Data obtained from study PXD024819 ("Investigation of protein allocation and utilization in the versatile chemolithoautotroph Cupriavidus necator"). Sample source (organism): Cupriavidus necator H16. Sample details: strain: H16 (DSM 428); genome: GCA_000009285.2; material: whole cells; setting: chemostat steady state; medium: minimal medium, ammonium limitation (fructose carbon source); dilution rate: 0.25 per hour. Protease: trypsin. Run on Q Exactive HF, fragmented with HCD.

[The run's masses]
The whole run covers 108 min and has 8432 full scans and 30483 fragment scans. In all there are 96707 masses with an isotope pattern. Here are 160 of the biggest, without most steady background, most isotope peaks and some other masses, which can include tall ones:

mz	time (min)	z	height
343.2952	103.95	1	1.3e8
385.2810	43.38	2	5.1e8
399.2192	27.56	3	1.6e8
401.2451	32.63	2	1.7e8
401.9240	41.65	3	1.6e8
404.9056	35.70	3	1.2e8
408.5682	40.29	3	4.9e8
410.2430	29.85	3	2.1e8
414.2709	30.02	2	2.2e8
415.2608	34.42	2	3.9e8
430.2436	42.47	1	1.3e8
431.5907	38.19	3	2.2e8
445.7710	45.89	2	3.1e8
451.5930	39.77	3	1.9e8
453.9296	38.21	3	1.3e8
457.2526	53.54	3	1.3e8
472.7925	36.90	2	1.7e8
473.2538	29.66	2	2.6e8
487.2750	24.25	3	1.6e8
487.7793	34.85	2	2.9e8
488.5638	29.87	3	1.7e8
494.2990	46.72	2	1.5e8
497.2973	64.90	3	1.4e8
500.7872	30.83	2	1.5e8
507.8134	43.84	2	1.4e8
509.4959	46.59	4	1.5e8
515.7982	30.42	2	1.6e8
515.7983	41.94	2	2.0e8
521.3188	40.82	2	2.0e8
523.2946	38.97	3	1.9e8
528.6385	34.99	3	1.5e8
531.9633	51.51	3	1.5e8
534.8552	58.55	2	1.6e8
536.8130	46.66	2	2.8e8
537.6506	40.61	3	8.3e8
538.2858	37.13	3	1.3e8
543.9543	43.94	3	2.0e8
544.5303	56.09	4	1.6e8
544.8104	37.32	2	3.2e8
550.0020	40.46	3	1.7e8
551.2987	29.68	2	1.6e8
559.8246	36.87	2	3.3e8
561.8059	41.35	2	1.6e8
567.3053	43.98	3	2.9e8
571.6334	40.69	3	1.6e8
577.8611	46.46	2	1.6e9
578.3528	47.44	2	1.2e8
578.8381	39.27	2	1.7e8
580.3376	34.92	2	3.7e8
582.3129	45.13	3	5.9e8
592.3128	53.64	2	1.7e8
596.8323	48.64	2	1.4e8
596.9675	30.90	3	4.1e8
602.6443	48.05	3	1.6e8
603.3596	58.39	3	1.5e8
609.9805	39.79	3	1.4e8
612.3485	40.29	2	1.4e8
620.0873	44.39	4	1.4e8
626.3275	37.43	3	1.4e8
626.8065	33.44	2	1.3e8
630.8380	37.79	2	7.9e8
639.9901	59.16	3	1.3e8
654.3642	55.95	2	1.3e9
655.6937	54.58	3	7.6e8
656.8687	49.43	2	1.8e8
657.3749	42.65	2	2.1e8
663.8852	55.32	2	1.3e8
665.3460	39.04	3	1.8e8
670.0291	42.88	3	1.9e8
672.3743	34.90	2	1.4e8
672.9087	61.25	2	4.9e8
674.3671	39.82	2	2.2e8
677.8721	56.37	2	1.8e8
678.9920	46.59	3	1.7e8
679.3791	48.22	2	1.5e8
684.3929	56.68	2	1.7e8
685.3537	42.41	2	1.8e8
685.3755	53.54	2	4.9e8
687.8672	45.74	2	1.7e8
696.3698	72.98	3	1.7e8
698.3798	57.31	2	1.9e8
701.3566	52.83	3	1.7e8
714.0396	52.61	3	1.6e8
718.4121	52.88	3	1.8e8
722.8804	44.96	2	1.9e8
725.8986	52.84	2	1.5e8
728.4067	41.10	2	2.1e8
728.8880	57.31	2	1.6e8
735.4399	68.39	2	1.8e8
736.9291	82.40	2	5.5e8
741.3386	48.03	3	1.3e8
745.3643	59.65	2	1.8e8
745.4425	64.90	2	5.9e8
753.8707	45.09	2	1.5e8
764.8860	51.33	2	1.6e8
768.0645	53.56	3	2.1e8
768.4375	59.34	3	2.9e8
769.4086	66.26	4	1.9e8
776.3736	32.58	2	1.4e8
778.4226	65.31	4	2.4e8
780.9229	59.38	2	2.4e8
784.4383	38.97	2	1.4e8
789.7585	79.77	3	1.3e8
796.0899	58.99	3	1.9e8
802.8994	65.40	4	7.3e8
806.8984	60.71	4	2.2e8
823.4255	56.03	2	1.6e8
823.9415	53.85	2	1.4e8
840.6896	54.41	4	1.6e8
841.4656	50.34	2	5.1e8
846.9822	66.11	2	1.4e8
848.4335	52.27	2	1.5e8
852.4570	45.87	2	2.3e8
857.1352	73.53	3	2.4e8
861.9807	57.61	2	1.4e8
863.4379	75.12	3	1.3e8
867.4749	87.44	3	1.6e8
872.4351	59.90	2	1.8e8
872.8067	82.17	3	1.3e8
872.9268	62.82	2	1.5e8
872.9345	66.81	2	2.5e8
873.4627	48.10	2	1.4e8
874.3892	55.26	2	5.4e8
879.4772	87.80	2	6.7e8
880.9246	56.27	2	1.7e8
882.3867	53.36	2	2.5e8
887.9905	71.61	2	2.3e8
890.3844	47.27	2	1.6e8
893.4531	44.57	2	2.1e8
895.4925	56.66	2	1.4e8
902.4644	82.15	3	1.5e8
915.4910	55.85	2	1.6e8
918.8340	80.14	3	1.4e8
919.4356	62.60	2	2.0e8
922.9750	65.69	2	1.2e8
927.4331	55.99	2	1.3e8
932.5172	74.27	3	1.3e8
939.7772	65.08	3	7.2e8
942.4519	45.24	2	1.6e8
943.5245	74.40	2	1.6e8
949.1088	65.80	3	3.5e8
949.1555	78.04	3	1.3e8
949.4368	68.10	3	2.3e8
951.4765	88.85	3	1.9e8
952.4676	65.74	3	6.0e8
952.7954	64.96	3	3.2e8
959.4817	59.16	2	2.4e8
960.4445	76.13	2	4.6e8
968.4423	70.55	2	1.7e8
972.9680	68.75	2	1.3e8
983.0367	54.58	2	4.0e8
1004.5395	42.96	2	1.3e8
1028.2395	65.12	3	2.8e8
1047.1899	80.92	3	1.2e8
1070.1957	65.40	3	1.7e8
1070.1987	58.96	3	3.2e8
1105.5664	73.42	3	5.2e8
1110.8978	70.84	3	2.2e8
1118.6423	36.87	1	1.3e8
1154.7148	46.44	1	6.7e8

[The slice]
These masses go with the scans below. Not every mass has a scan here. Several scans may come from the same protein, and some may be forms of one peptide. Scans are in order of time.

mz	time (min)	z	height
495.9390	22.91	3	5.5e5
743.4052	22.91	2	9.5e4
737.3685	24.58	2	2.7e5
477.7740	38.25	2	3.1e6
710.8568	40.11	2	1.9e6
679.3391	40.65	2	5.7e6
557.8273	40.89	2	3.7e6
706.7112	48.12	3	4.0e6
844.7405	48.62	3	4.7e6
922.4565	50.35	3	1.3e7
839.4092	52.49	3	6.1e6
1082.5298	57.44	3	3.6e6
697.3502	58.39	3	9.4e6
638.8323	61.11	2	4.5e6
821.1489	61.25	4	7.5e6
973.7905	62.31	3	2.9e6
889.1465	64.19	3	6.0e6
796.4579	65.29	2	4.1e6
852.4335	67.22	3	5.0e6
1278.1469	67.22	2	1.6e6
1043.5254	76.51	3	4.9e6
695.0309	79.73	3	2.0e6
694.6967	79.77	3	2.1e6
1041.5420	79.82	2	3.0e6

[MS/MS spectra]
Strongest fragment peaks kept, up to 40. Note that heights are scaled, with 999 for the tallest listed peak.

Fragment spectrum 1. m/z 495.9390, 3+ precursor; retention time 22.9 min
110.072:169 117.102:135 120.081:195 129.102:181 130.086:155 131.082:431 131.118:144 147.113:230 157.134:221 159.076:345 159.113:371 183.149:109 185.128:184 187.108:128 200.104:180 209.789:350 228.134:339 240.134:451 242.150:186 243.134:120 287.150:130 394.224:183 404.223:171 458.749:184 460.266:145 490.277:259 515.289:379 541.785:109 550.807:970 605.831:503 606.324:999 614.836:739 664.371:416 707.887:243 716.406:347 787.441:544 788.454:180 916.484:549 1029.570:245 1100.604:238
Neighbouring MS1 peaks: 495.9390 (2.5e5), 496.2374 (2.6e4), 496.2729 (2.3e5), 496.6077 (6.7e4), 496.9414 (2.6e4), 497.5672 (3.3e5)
Peaks accounted for:
147.11	y1
716.41	y6
787.44	y7
394.22	y7++
916.48	y8
458.75	y8++
1029.57	y9
515.29	y9++
1100.60	y10
550.81	y10++
614.84	y11++
664.37	y12++
707.89	y13++
159.08	b2
605.83	b12++
129.10	y1-H2O
130.09	y1-NH3
606.32	y11-NH3++
240.13	b3-H2O
131.08	a2
157.13	int AL-CO
159.11	int SV-CO
185.13	int AL
187.11	int SV
200.10	int QA
228.13	int VQ
243.13	int LE
ID: ASVQALEAGQRVEK
Match probability: 0.99
Next best: none close

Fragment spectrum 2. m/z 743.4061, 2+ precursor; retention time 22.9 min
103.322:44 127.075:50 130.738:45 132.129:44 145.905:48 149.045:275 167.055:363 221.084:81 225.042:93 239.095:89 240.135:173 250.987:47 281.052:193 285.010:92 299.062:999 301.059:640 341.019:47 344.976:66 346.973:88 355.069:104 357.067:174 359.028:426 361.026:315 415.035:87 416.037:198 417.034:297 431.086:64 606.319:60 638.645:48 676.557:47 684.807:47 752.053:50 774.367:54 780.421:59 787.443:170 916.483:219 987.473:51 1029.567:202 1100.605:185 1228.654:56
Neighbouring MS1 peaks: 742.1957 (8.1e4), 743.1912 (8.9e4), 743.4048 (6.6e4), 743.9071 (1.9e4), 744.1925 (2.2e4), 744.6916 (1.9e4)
Same neutral mass as scan 1, in a different charge state and at about the same time. Recurring here: that scan's y7, y8, y9 and y10.
Peaks accounted for:
787.44	y7
916.48	y8
1029.57	y9
1100.61	y10
1228.65	y11
606.32	y11-NH3++
240.14	b3-H2O
ID: ASVQALEAGQRVEK
Match probability: 0.90
Next best: none close

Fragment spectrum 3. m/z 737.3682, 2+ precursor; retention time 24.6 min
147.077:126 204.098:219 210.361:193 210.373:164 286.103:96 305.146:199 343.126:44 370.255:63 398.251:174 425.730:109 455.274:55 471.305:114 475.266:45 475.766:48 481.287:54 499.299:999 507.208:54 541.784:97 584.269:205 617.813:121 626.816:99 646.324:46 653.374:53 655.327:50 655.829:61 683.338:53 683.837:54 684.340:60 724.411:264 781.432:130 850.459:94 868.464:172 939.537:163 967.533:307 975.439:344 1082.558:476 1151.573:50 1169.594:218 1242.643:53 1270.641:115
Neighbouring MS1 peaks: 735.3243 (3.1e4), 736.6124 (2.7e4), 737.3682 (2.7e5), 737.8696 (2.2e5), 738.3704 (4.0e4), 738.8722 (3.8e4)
Peaks accounted for:
147.08	y2
204.10	y3
305.15	y4
507.21	y6
975.44	y12
398.25	b4
499.30	b5
653.37	b7
724.41	b8
781.43	b9
868.46	b10
967.53	b11
1082.56	b12
541.78	b12++
1169.59	b13
1270.64	b14
481.29	b5-H2O
850.46	b10-H2O
425.73	b10-H2O++
475.27	b11-H2O++
1151.57	b13-H2O
626.82	b14-H2O++
655.33	b15-H2O++
683.84	b16-H2O++
370.26	a4
471.31	a5
939.54	a11
1242.64	a14
475.77	b11-H2O++ iso1
655.83	b15-H2O++ iso1
684.34	b16-H2O++ iso1
ID: RAGITPGAGSVDSTGGA
Match probability: 0.99
Next best: none close

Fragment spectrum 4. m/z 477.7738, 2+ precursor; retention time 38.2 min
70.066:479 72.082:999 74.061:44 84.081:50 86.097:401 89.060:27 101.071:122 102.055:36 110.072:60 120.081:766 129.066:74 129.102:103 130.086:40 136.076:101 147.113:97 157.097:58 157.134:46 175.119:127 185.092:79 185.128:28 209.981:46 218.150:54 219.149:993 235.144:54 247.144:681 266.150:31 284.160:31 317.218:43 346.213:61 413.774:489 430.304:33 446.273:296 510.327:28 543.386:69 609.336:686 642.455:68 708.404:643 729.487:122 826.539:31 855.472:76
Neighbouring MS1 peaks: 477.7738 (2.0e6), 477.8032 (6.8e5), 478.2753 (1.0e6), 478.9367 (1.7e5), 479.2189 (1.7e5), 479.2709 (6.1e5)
Peaks accounted for:
175.12	y1
446.27	y4
609.34	y5
708.40	y6
855.47	y7
247.14	b2
346.21	b3
219.15	a2
72.08	immonium V
74.06	immonium T
86.10	immonium L/I
120.08	immonium F
136.08	immonium Y
ID: VFVYGTLR
Match probability: 0.99
Next best: none close

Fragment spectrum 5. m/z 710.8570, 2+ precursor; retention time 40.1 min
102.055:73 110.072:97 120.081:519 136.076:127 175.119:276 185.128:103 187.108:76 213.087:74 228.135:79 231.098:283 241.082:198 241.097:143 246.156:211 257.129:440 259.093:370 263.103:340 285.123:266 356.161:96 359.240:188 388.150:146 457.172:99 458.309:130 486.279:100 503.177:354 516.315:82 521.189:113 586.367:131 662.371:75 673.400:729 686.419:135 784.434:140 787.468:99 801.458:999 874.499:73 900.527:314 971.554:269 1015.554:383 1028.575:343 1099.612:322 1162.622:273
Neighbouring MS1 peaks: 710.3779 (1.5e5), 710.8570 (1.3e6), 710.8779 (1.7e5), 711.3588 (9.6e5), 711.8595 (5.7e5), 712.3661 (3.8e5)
Peaks accounted for:
175.12	y1
246.16	y2
359.24	y3
458.31	y4
586.37	y5
673.40	y6
801.46	y7
900.53	y8
1015.55	y9
1162.62	y10
259.09	b2
521.19	b4
784.43	y7-NH3
241.08	b2-H2O
388.15	b3-H2O
503.18	b4-H2O
102.06	a1
231.10	a2
185.13	int LA
228.14	int VQ
263.10	int FD
120.08	immonium F
ID: EEFDVQSQVLAR
Match probability: 0.99
Next best: none close

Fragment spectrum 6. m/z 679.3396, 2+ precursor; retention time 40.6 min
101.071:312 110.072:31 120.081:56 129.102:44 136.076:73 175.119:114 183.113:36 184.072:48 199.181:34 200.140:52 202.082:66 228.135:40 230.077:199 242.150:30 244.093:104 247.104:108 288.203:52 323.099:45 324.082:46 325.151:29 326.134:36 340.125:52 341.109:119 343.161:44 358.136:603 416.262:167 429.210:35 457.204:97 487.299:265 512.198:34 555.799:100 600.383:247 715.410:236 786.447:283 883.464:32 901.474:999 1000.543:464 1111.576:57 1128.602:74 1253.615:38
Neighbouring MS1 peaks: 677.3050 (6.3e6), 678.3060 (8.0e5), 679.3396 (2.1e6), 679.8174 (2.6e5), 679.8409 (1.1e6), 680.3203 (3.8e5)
Peaks accounted for:
175.12	y1
288.20	y2
416.26	y4
487.30	y5
600.38	y6
715.41	y7
786.45	y8
901.47	y9
1000.54	y10
1128.60	y11
230.08	b2
358.14	b3
457.20	b4
883.46	y9-H2O
1111.58	y11-NH3
555.80	y11-H2O++
340.13	b3-H2O
341.11	b3-NH3
202.08	a2
429.21	a4
200.14	int QV-CO
228.14	int QV
242.15	int IAG
244.09	int DQ
343.16	int DQV
101.07	immonium Q
ID: NDQVDADIAGALR
Match probability: 0.99
Next best: none close

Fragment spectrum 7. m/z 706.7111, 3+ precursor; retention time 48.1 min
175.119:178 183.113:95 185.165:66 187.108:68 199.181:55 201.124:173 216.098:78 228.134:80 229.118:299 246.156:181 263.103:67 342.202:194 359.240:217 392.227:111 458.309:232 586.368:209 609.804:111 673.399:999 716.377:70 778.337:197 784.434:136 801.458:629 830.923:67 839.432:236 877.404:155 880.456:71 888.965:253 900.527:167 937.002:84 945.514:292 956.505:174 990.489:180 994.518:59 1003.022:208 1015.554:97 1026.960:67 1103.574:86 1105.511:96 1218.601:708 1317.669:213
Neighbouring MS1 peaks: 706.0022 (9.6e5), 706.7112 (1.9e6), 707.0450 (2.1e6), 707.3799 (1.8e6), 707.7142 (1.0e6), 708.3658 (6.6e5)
Against scan 5, the neutral mass is about 697.41 Da heavier. The peaks in common include that scan's y2, y3, y4, y5, y6, y7, y8 and y9. Moved by the same mass: scan 5's b2 to 956.51 (b8 here), b4 to 1218.60 (b10 here).
Peaks accounted for:
175.12	y1
246.16	y2
359.24	y3
458.31	y4
586.37	y5
673.40	y6
801.46	y7
900.53	y8
1015.55	y9
839.43	y14++
888.97	y15++
945.51	y16++
1003.02	y17++
229.12	b2
342.20	b3
956.51	b8
1103.57	b9
1218.60	b10
609.80	b10++
1317.67	b11
784.43	y7-NH3
392.23	y7-H2O++
201.12	a2
216.10	int QS
228.13	int VQ
263.10	int FD
ID: LDLVTREEFDVQSQVLAR
Match probability: 0.99
Next best: none close

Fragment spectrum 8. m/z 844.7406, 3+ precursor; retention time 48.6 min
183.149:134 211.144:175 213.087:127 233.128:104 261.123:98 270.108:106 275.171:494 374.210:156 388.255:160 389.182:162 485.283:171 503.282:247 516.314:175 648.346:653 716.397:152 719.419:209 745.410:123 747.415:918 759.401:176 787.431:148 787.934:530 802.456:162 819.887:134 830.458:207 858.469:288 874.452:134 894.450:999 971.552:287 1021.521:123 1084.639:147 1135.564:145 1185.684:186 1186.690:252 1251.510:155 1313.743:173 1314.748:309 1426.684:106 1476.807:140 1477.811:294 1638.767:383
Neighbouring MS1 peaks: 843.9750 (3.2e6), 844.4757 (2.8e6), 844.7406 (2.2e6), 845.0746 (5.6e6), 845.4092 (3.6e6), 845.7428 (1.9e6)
Peaks accounted for:
275.17	y2
388.26	y3
503.28	y4
745.41	y6
874.45	y7
1021.52	y8
1135.56	y9
1426.68	y12
1638.77	y14
819.89	y14++
485.28	b5
648.35	b6
747.42	b7
374.21	b7++
894.45	b8
830.46	b8-CH4SO
719.42	a7
213.09	int PD
270.11	int PDG
ID: RLSGAYVM(+15.99)PDGSFNFEEIDIKQ
Match probability: 0.99
Next best: none close
Probable co-eluting peptide: IPYGATLLVQDGQAIK (2+, m/z 843.97): b2 211.14, y5 516.31, b7 716.40, y7 759.40, y8 858.47, y9 971.55, y10 1084.64, y11 1185.68, y13 1313.74, y14 1476.81

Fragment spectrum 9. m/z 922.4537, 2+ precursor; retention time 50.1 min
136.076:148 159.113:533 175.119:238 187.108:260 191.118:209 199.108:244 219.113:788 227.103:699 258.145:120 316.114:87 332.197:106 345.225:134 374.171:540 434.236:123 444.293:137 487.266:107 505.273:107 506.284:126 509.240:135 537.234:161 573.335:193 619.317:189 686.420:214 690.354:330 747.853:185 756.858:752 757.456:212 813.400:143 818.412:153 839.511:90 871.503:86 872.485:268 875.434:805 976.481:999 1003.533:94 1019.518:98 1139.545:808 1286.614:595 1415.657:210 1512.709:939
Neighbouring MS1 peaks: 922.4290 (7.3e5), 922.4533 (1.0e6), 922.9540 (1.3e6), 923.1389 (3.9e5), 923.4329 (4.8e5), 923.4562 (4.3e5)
Peaks accounted for:
175.12	y1
434.24	y4
505.27	y5
619.32	y6
690.35	y7
818.41	y8
875.43	y9
976.48	y10
1139.55	y11
1286.61	y12
1415.66	y13
1512.71	y14
756.86	y14++
813.40	y15++
219.11	b2
332.20	b3
487.27	y5-H2O
747.85	y14-H2O++
191.12	a2
199.11	int PE-CO
227.10	int PE
374.17	int PEF
537.23	int PEFY
136.08	immonium Y
ID: FALPEFYTGQANASTAR
Match probability: 0.99
Next best: none close

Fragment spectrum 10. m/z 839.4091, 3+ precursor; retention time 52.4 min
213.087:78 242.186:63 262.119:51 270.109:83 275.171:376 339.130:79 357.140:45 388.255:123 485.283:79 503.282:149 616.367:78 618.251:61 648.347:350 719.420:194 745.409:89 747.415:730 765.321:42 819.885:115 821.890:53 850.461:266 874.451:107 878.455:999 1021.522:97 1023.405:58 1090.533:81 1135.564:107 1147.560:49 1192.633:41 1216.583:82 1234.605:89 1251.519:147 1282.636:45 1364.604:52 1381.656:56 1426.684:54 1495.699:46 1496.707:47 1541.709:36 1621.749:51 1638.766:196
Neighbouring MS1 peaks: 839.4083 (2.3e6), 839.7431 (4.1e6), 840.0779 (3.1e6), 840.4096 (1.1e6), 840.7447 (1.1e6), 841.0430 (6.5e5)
Relative to scan 8, this peptide measures about 15.99 Da lighter. Recurring here: scan 8's y4, y6, y7, y8, y9, y12, y14 and y14++. Moved by the same mass: scan 8's b8 to 878.46.
Peaks accounted for:
275.17	y2
388.26	y3
503.28	y4
616.37	y5
745.41	y6
874.45	y7
1021.52	y8
1135.56	y9
1282.64	y10
1426.68	y12
1541.71	y13
1638.77	y14
819.89	y14++
485.28	b5
648.35	b6
747.42	b7
878.46	b8
1090.53	b10
1147.56	b11
1381.66	b13
1495.70	b14
821.89	b15++
1621.75	y14-NH3
1216.58	b12-H2O
719.42	a7
850.46	a8
213.09	int PD
242.19	int IK
262.12	int FN
270.11	int PDG
357.14	int PDGS
618.25	int PDGSFN
1496.71	b14 iso1
ID: RLSGAYVMPDGSFNFEEIDIKQ
Match probability: 0.99
Next best: none close

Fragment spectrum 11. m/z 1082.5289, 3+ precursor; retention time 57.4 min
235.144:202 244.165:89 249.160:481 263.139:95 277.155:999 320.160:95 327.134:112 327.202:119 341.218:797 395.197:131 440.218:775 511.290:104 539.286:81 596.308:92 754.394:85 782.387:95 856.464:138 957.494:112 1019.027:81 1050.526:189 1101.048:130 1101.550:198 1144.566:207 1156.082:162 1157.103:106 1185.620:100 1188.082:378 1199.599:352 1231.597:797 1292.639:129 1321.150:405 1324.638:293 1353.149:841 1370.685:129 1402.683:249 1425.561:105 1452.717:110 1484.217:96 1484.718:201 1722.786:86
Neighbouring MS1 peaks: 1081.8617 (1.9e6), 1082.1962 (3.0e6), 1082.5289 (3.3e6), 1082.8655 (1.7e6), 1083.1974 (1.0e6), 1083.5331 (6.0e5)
Peaks accounted for:
244.17	y2
341.22	y3
1185.62	y11
856.46	y15++
957.49	y17++
1050.53	y19++
1101.05	y20++
1144.57	y21++
1188.08	y22++
1231.60	y23++
1324.64	y24++
1353.15	y25++
1402.68	y26++
1484.22	y27++
277.16	b2
440.22	b3
539.29	b4
596.31	b5
782.39	b6
1156.08	y22-CH4SO++
1199.60	y23-CH4SO++
1292.64	y24-CH4SO++
1321.15	y25-CH4SO++
1370.69	y26-CH4SO++
249.16	a2
511.29	a4
754.39	a6
235.14	int YV-CO
263.14	int YV
320.16	int YVG
327.13	int YY
1101.55	y20++ iso1
1484.72	y27++ iso1
ID: IYYVGWSSSTGESDWALRPLLASESM(+15.99)PPK picked at isotope +2
Match probability: 0.98
Next best: none close

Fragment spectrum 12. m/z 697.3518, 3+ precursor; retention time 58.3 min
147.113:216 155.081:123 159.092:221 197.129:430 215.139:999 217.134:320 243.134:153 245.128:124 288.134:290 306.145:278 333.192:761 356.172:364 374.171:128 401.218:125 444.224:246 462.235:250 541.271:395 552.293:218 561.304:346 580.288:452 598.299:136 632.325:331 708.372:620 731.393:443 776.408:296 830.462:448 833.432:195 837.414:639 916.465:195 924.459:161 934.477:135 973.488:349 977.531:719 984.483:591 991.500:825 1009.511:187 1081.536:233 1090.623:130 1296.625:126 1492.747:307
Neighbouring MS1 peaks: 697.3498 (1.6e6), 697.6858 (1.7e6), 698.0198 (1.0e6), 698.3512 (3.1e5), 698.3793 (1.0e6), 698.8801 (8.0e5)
Peaks accounted for:
147.11	y1
333.19	y2
462.24	y3
561.30	y4
708.37	y5
837.41	y6
984.48	y7
1081.54	y8
541.27	y8++
1296.63	y11
1492.75	y13
924.46	y16++
243.13	b2
598.30	b5
1009.51	b10
444.22	y3-H2O
580.29	b5-H2O
776.41	b7-H2O
833.43	b8-H2O
934.48	b9-H2O
991.50	b10-H2O
215.14	a2
155.08	int GP
197.13	int PV
217.13	int PF-CO
245.13	int PF
356.17	int AFH
374.17	int PFE
159.09	immonium W
ID: EIAFHPVGTGPFEFVEWK
Match probability: 0.99
Next best: none close

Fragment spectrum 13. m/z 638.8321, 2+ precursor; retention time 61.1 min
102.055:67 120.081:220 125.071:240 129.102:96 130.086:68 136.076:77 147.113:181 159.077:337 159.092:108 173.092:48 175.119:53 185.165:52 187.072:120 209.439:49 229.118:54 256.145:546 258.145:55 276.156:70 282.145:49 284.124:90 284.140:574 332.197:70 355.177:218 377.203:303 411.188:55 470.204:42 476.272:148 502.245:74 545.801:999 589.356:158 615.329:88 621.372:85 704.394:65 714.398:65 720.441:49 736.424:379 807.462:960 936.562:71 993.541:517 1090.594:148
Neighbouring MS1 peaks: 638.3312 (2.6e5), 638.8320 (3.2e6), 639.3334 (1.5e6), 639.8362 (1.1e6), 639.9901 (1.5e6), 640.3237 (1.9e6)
Peaks accounted for:
147.11	y1
276.16	y2
377.20	y3
476.27	y4
589.36	y5
736.42	y6
807.46	y7
993.54	y8
1090.59	y9
545.80	y9++
187.07	b2
284.12	b3
470.20	b4
129.10	y1-H2O
130.09	y1-NH3
258.15	y2-H2O
159.08	a2
256.15	int PW-CO
284.14	int PW
332.20	int AFL
355.18	int APW
502.25	int PWAF
615.33	int PWAFL
714.40	int PWAFLV
102.06	immonium E
120.08	immonium F
159.09	immonium W
ID: DAPWAFLVTEK
Match probability: 0.99
Next best: none close

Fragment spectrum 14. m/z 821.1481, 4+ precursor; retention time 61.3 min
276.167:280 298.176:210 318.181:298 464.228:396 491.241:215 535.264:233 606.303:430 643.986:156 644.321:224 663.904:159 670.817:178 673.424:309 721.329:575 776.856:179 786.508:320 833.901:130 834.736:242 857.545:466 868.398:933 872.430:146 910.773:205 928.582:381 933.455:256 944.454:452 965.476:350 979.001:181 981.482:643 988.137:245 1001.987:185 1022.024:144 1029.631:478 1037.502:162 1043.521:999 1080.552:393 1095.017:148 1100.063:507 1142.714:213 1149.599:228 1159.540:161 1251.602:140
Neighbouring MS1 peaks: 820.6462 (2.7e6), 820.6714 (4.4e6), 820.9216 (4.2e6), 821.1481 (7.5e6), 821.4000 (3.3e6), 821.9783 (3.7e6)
Peaks accounted for:
276.17	y2
981.48	y8
491.24	y8++
670.82	y11++
776.86	y13++
933.46	y16++
1001.99	y17++
1037.50	y18++
1095.02	y19++
1159.54	y20++
1251.60	y22++
834.74	y22+++
872.43	y23+++
910.77	y24+++
944.45	y25+++
988.14	y26+++
318.18	b3
ID: LGFMTDIALEDAHTVLPDMLDGRYEAETR picked at isotope +2
Match probability: 0.98
Next best: none close

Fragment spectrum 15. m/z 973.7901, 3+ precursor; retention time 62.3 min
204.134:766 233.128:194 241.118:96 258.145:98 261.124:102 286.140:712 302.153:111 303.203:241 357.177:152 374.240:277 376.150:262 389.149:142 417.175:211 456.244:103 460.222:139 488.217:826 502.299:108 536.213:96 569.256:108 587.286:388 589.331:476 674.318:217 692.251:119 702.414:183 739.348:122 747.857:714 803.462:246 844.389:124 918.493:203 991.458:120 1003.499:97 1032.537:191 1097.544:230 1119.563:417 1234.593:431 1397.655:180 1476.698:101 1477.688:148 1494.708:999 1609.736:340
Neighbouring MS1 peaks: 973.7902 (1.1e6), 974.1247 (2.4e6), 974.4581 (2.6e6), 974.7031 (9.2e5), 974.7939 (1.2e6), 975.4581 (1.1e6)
Peaks accounted for:
204.13	y2
303.20	y3
374.24	y4
502.30	y5
589.33	y6
702.41	y7
803.46	y8
918.49	y9
1032.54	y10
1119.56	y11
1234.59	y12
1397.66	y13
1494.71	y14
747.86	y14++
1609.74	y15
286.14	b3
488.22	b5
587.29	b6
674.32	b7
1476.70	y14-H2O
1477.69	y14-NH3
739.35	y14-NH3++
844.39	b9-H2O
991.46	b10-H2O
258.15	a3
460.22	a5
233.13	int PY-CO
261.12	int PY
302.15	int AVM
376.15	int DPY
692.25	int PYDSND
ID: DAVMAVSSTFTSLDPYDSNDTLSQAVGK
Match probability: 0.99
Next best: none close

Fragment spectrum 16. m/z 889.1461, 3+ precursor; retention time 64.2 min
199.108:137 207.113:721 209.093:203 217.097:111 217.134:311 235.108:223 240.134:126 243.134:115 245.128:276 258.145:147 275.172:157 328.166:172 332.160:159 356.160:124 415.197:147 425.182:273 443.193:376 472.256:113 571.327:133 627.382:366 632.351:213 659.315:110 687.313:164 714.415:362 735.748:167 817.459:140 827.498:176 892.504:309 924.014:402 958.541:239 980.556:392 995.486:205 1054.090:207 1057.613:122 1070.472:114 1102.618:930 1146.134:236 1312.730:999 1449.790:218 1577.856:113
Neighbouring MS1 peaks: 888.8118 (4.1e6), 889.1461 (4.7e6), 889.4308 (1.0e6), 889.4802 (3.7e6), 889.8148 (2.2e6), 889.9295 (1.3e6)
Peaks accounted for:
275.17	y2
627.38	y6
714.42	y7
827.50	y8
958.54	y9
1057.61	y10
1312.73	y13
1449.79	y14
817.46	y16++
924.01	y18++
980.56	y19++
1054.09	y20++
1102.62	y21++
1146.13	y22++
258.15	y2-NH3
209.09	b2-H2O
356.16	b3-H2O
443.19	b4-H2O
687.31	b6-H2O
199.11	a2
207.11	int FS-CO
217.10	int FS-H2O
217.13	int PF-CO
235.11	int FS
240.13	int PAA
245.13	int PF
332.16	int PFS
472.26	int PFIN
571.33	int PFINV
ID: EPFSPFINVLAHPSAVMISPAALQK picked at isotope +1
Match probability: 0.99
Next best: none close

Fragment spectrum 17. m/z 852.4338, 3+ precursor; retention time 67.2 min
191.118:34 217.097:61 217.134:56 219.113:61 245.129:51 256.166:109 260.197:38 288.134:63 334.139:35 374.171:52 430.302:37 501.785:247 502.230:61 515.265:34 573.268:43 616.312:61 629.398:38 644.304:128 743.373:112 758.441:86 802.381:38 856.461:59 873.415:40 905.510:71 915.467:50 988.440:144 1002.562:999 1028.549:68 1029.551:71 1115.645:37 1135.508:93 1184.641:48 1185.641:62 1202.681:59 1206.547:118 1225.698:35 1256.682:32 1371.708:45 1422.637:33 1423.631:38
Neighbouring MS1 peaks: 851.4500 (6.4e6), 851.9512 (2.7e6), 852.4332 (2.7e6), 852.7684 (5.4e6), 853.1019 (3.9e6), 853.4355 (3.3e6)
Peaks accounted for:
260.20	y2
430.30	y4
629.40	y6
758.44	y7
905.51	y8
1002.56	y9
501.79	y9++
1115.65	y10
1202.68	y11
256.17	b3
515.27	b5
616.31	b6
802.38	b8
873.42	b9
988.44	b10
1135.51	b11
1206.55	b12
1185.64	y11-NH3
1422.64	b14-H2O
1423.63	b14-NH3
191.12	int FA-CO
217.13	int PF-CO
219.11	int FA
245.13	int PF
334.14	int ADF
374.17	int PFE
502.23	int PFEQ
573.27	int PFEQA
644.30	int PFEQAA
ID: AAIMQTGEADFAFSIPFEQAAVLK
Match probability: 0.99
Next best: none close

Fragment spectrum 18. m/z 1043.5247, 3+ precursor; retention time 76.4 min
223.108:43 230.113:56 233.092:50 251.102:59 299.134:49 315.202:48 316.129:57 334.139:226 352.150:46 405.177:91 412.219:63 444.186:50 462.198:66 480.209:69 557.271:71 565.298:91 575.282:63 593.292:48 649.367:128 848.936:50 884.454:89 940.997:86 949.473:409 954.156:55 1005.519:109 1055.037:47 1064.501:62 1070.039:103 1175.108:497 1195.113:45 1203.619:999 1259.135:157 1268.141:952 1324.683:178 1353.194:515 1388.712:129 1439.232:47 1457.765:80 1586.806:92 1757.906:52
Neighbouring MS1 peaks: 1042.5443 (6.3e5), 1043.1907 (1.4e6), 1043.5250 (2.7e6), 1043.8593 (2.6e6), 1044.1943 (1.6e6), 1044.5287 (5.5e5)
Peaks accounted for:
649.37	y5
949.47	y8
1064.50	y9
848.94	y14++
884.45	y15++
941.00	y16++
1005.52	y17++
1070.04	y18++
1175.11	y20++
1203.62	y21++
1268.14	y22++
1324.68	y23++
1353.19	y24++
1388.71	y25++
1439.23	y26++
251.10	b2
352.15	b3
480.21	b5
593.29	b6
1195.11	y21-NH3++
1259.14	y22-H2O++
233.09	b2-H2O
334.14	b3-H2O
405.18	b4-H2O
462.20	b5-H2O
575.28	b6-H2O
223.11	a2
565.30	a6
230.11	int TAG
ID: YSTAGIEGPLEEIASYILRN(+0.98)GQDVVFER picked at isotope +1
Match probability: 0.90
Next best: none close

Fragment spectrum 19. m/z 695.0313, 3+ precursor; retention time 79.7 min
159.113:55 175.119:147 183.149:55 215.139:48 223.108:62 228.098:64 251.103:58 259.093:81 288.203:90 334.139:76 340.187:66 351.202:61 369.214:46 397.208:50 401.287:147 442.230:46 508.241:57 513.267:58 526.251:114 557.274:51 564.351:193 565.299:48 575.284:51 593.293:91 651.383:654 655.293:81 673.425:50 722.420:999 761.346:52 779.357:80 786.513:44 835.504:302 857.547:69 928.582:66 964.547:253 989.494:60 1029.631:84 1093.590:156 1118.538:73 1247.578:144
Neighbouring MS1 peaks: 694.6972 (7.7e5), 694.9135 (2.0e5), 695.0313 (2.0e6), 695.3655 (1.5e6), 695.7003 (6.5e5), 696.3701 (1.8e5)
Peaks accounted for:
175.12	y1
288.20	y2
401.29	y3
564.35	y4
651.38	y5
722.42	y6
835.50	y7
964.55	y8
1093.59	y9
251.10	b2
593.29	b6
779.36	b8
989.49	b10
1118.54	b11
1247.58	b12
334.14	b3-H2O
575.28	b6-H2O
761.35	b8-H2O
223.11	a2
565.30	a6
259.09	int EE
340.19	int PLE
397.21	int IEGP
ID: YSTAGIEGPLEEIASYILR picked at isotope +1
Match probability: 0.99
Next best: none close

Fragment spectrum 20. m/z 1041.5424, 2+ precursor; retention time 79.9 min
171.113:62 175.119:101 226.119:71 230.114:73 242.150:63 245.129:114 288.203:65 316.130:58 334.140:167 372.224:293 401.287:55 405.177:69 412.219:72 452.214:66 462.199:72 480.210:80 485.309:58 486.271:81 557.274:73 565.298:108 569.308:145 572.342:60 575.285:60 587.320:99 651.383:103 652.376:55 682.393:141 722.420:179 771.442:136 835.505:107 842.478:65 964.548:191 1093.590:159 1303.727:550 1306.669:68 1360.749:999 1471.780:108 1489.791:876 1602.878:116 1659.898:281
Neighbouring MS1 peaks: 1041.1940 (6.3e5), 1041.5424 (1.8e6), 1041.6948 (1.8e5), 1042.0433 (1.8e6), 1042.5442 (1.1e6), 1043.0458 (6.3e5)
Peaks accounted for:
175.12	y1
288.20	y2
401.29	y3
651.38	y5
722.42	y6
835.51	y7
964.55	y8
1093.59	y9
1303.73	y11
1360.75	y12
1489.79	y13
1602.88	y14
1659.90	y15
480.21	b5
1471.78	y13-H2O
334.14	b3-H2O
405.18	b4-H2O
462.20	b5-H2O
575.29	b6-H2O
452.21	a5
171.11	int GI
230.11	int TAG
242.15	int AGI
ID: YSTAGIEGPLEEIASYILR
Match probability: 0.99
Next best: none close

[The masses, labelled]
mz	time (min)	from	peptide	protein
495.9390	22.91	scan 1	ASVQALEAGQRVEK	gsiB
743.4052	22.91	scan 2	ASVQALEAGQRVEK	gsiB
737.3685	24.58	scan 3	RAGITPGAGSVDSTGGA	ubiK
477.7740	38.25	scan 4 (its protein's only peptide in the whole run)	VFVYGTLR	Gamma-glutamylcyclotransferase (Q0K9J5) (rests on one peptide)
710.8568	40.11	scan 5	EEFDVQSQVLAR	ubiK
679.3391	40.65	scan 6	NDQVDADIAGALR	gsiB
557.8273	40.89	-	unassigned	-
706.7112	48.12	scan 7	LDLVTREEFDVQSQVLAR	ubiK
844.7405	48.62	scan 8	RLSGAYVM(+15.99)PDGSFNFEEIDIKQ	gsiB
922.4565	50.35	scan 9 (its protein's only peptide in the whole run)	FALPEFYTGQANASTAR	Conserved hypothetical membrane associated protein (Q0K4T2) (rests on one peptide)
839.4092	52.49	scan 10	RLSGAYVMPDGSFNFEEIDIKQ	gsiB
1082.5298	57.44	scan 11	IYYVGWSSSTGESDWALRPLLASESM(+15.99)PPK picked at isotope +2	gsiB
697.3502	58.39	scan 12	EIAFHPVGTGPFEFVEWK	gsiB
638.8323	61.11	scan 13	DAPWAFLVTEK	gsiB
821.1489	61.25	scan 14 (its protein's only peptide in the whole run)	LGFMTDIALEDAHTVLPDMLDGRYEAETR picked at isotope +2	nadK (rests on one peptide)
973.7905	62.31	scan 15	DAVMAVSSTFTSLDPYDSNDTLSQAVGK	gsiB
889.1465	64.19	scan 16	EPFSPFINVLAHPSAVMISPAALQK picked at isotope +1	gsiB
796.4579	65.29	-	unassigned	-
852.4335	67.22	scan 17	AAIMQTGEADFAFSIPFEQAAVLK	gsiB
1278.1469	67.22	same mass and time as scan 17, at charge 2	AAIMQTGEADFAFSIPFEQAAVLK	gsiB
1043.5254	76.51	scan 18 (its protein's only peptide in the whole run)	YSTAGIEGPLEEIASYILRN(+0.98)GQDVVFER picked at isotope +1	nadK (rests on one peptide)
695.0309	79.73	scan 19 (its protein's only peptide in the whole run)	YSTAGIEGPLEEIASYILR picked at isotope +1	nadK (rests on one peptide)
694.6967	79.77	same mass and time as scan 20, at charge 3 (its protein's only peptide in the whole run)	YSTAGIEGPLEEIASYILR	nadK (rests on one peptide)
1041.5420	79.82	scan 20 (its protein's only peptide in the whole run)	YSTAGIEGPLEEIASYILR	nadK (rests on one peptide)

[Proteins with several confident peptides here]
- Scans 1, 2, 6, 8, 10, 11, 12, 13, 15, 16 and 17: 9 peptides of Glutathione-binding protein GsiB (gsiB, A0AAE5ZDG5). These scans cover residues 33-60, 153-177, 181-198, 234-257, 382-395, 409-437, 446-458, 479-489 and 497-518 of its 518 residues.
- Scans 3, 5 and 7: 3 peptides of Ubiquinone biosynthesis accessory factor UbiK (ubiK, Q0KEV2). These scans cover residues 41-58 and 76-92 of its 92 residues.
- Scans 14, 18, 19 and 20: 3 peptides of NAD kinase (nadK, Q0KCJ8). These scans cover residues 23-50 and 107-135 of its 305 residues.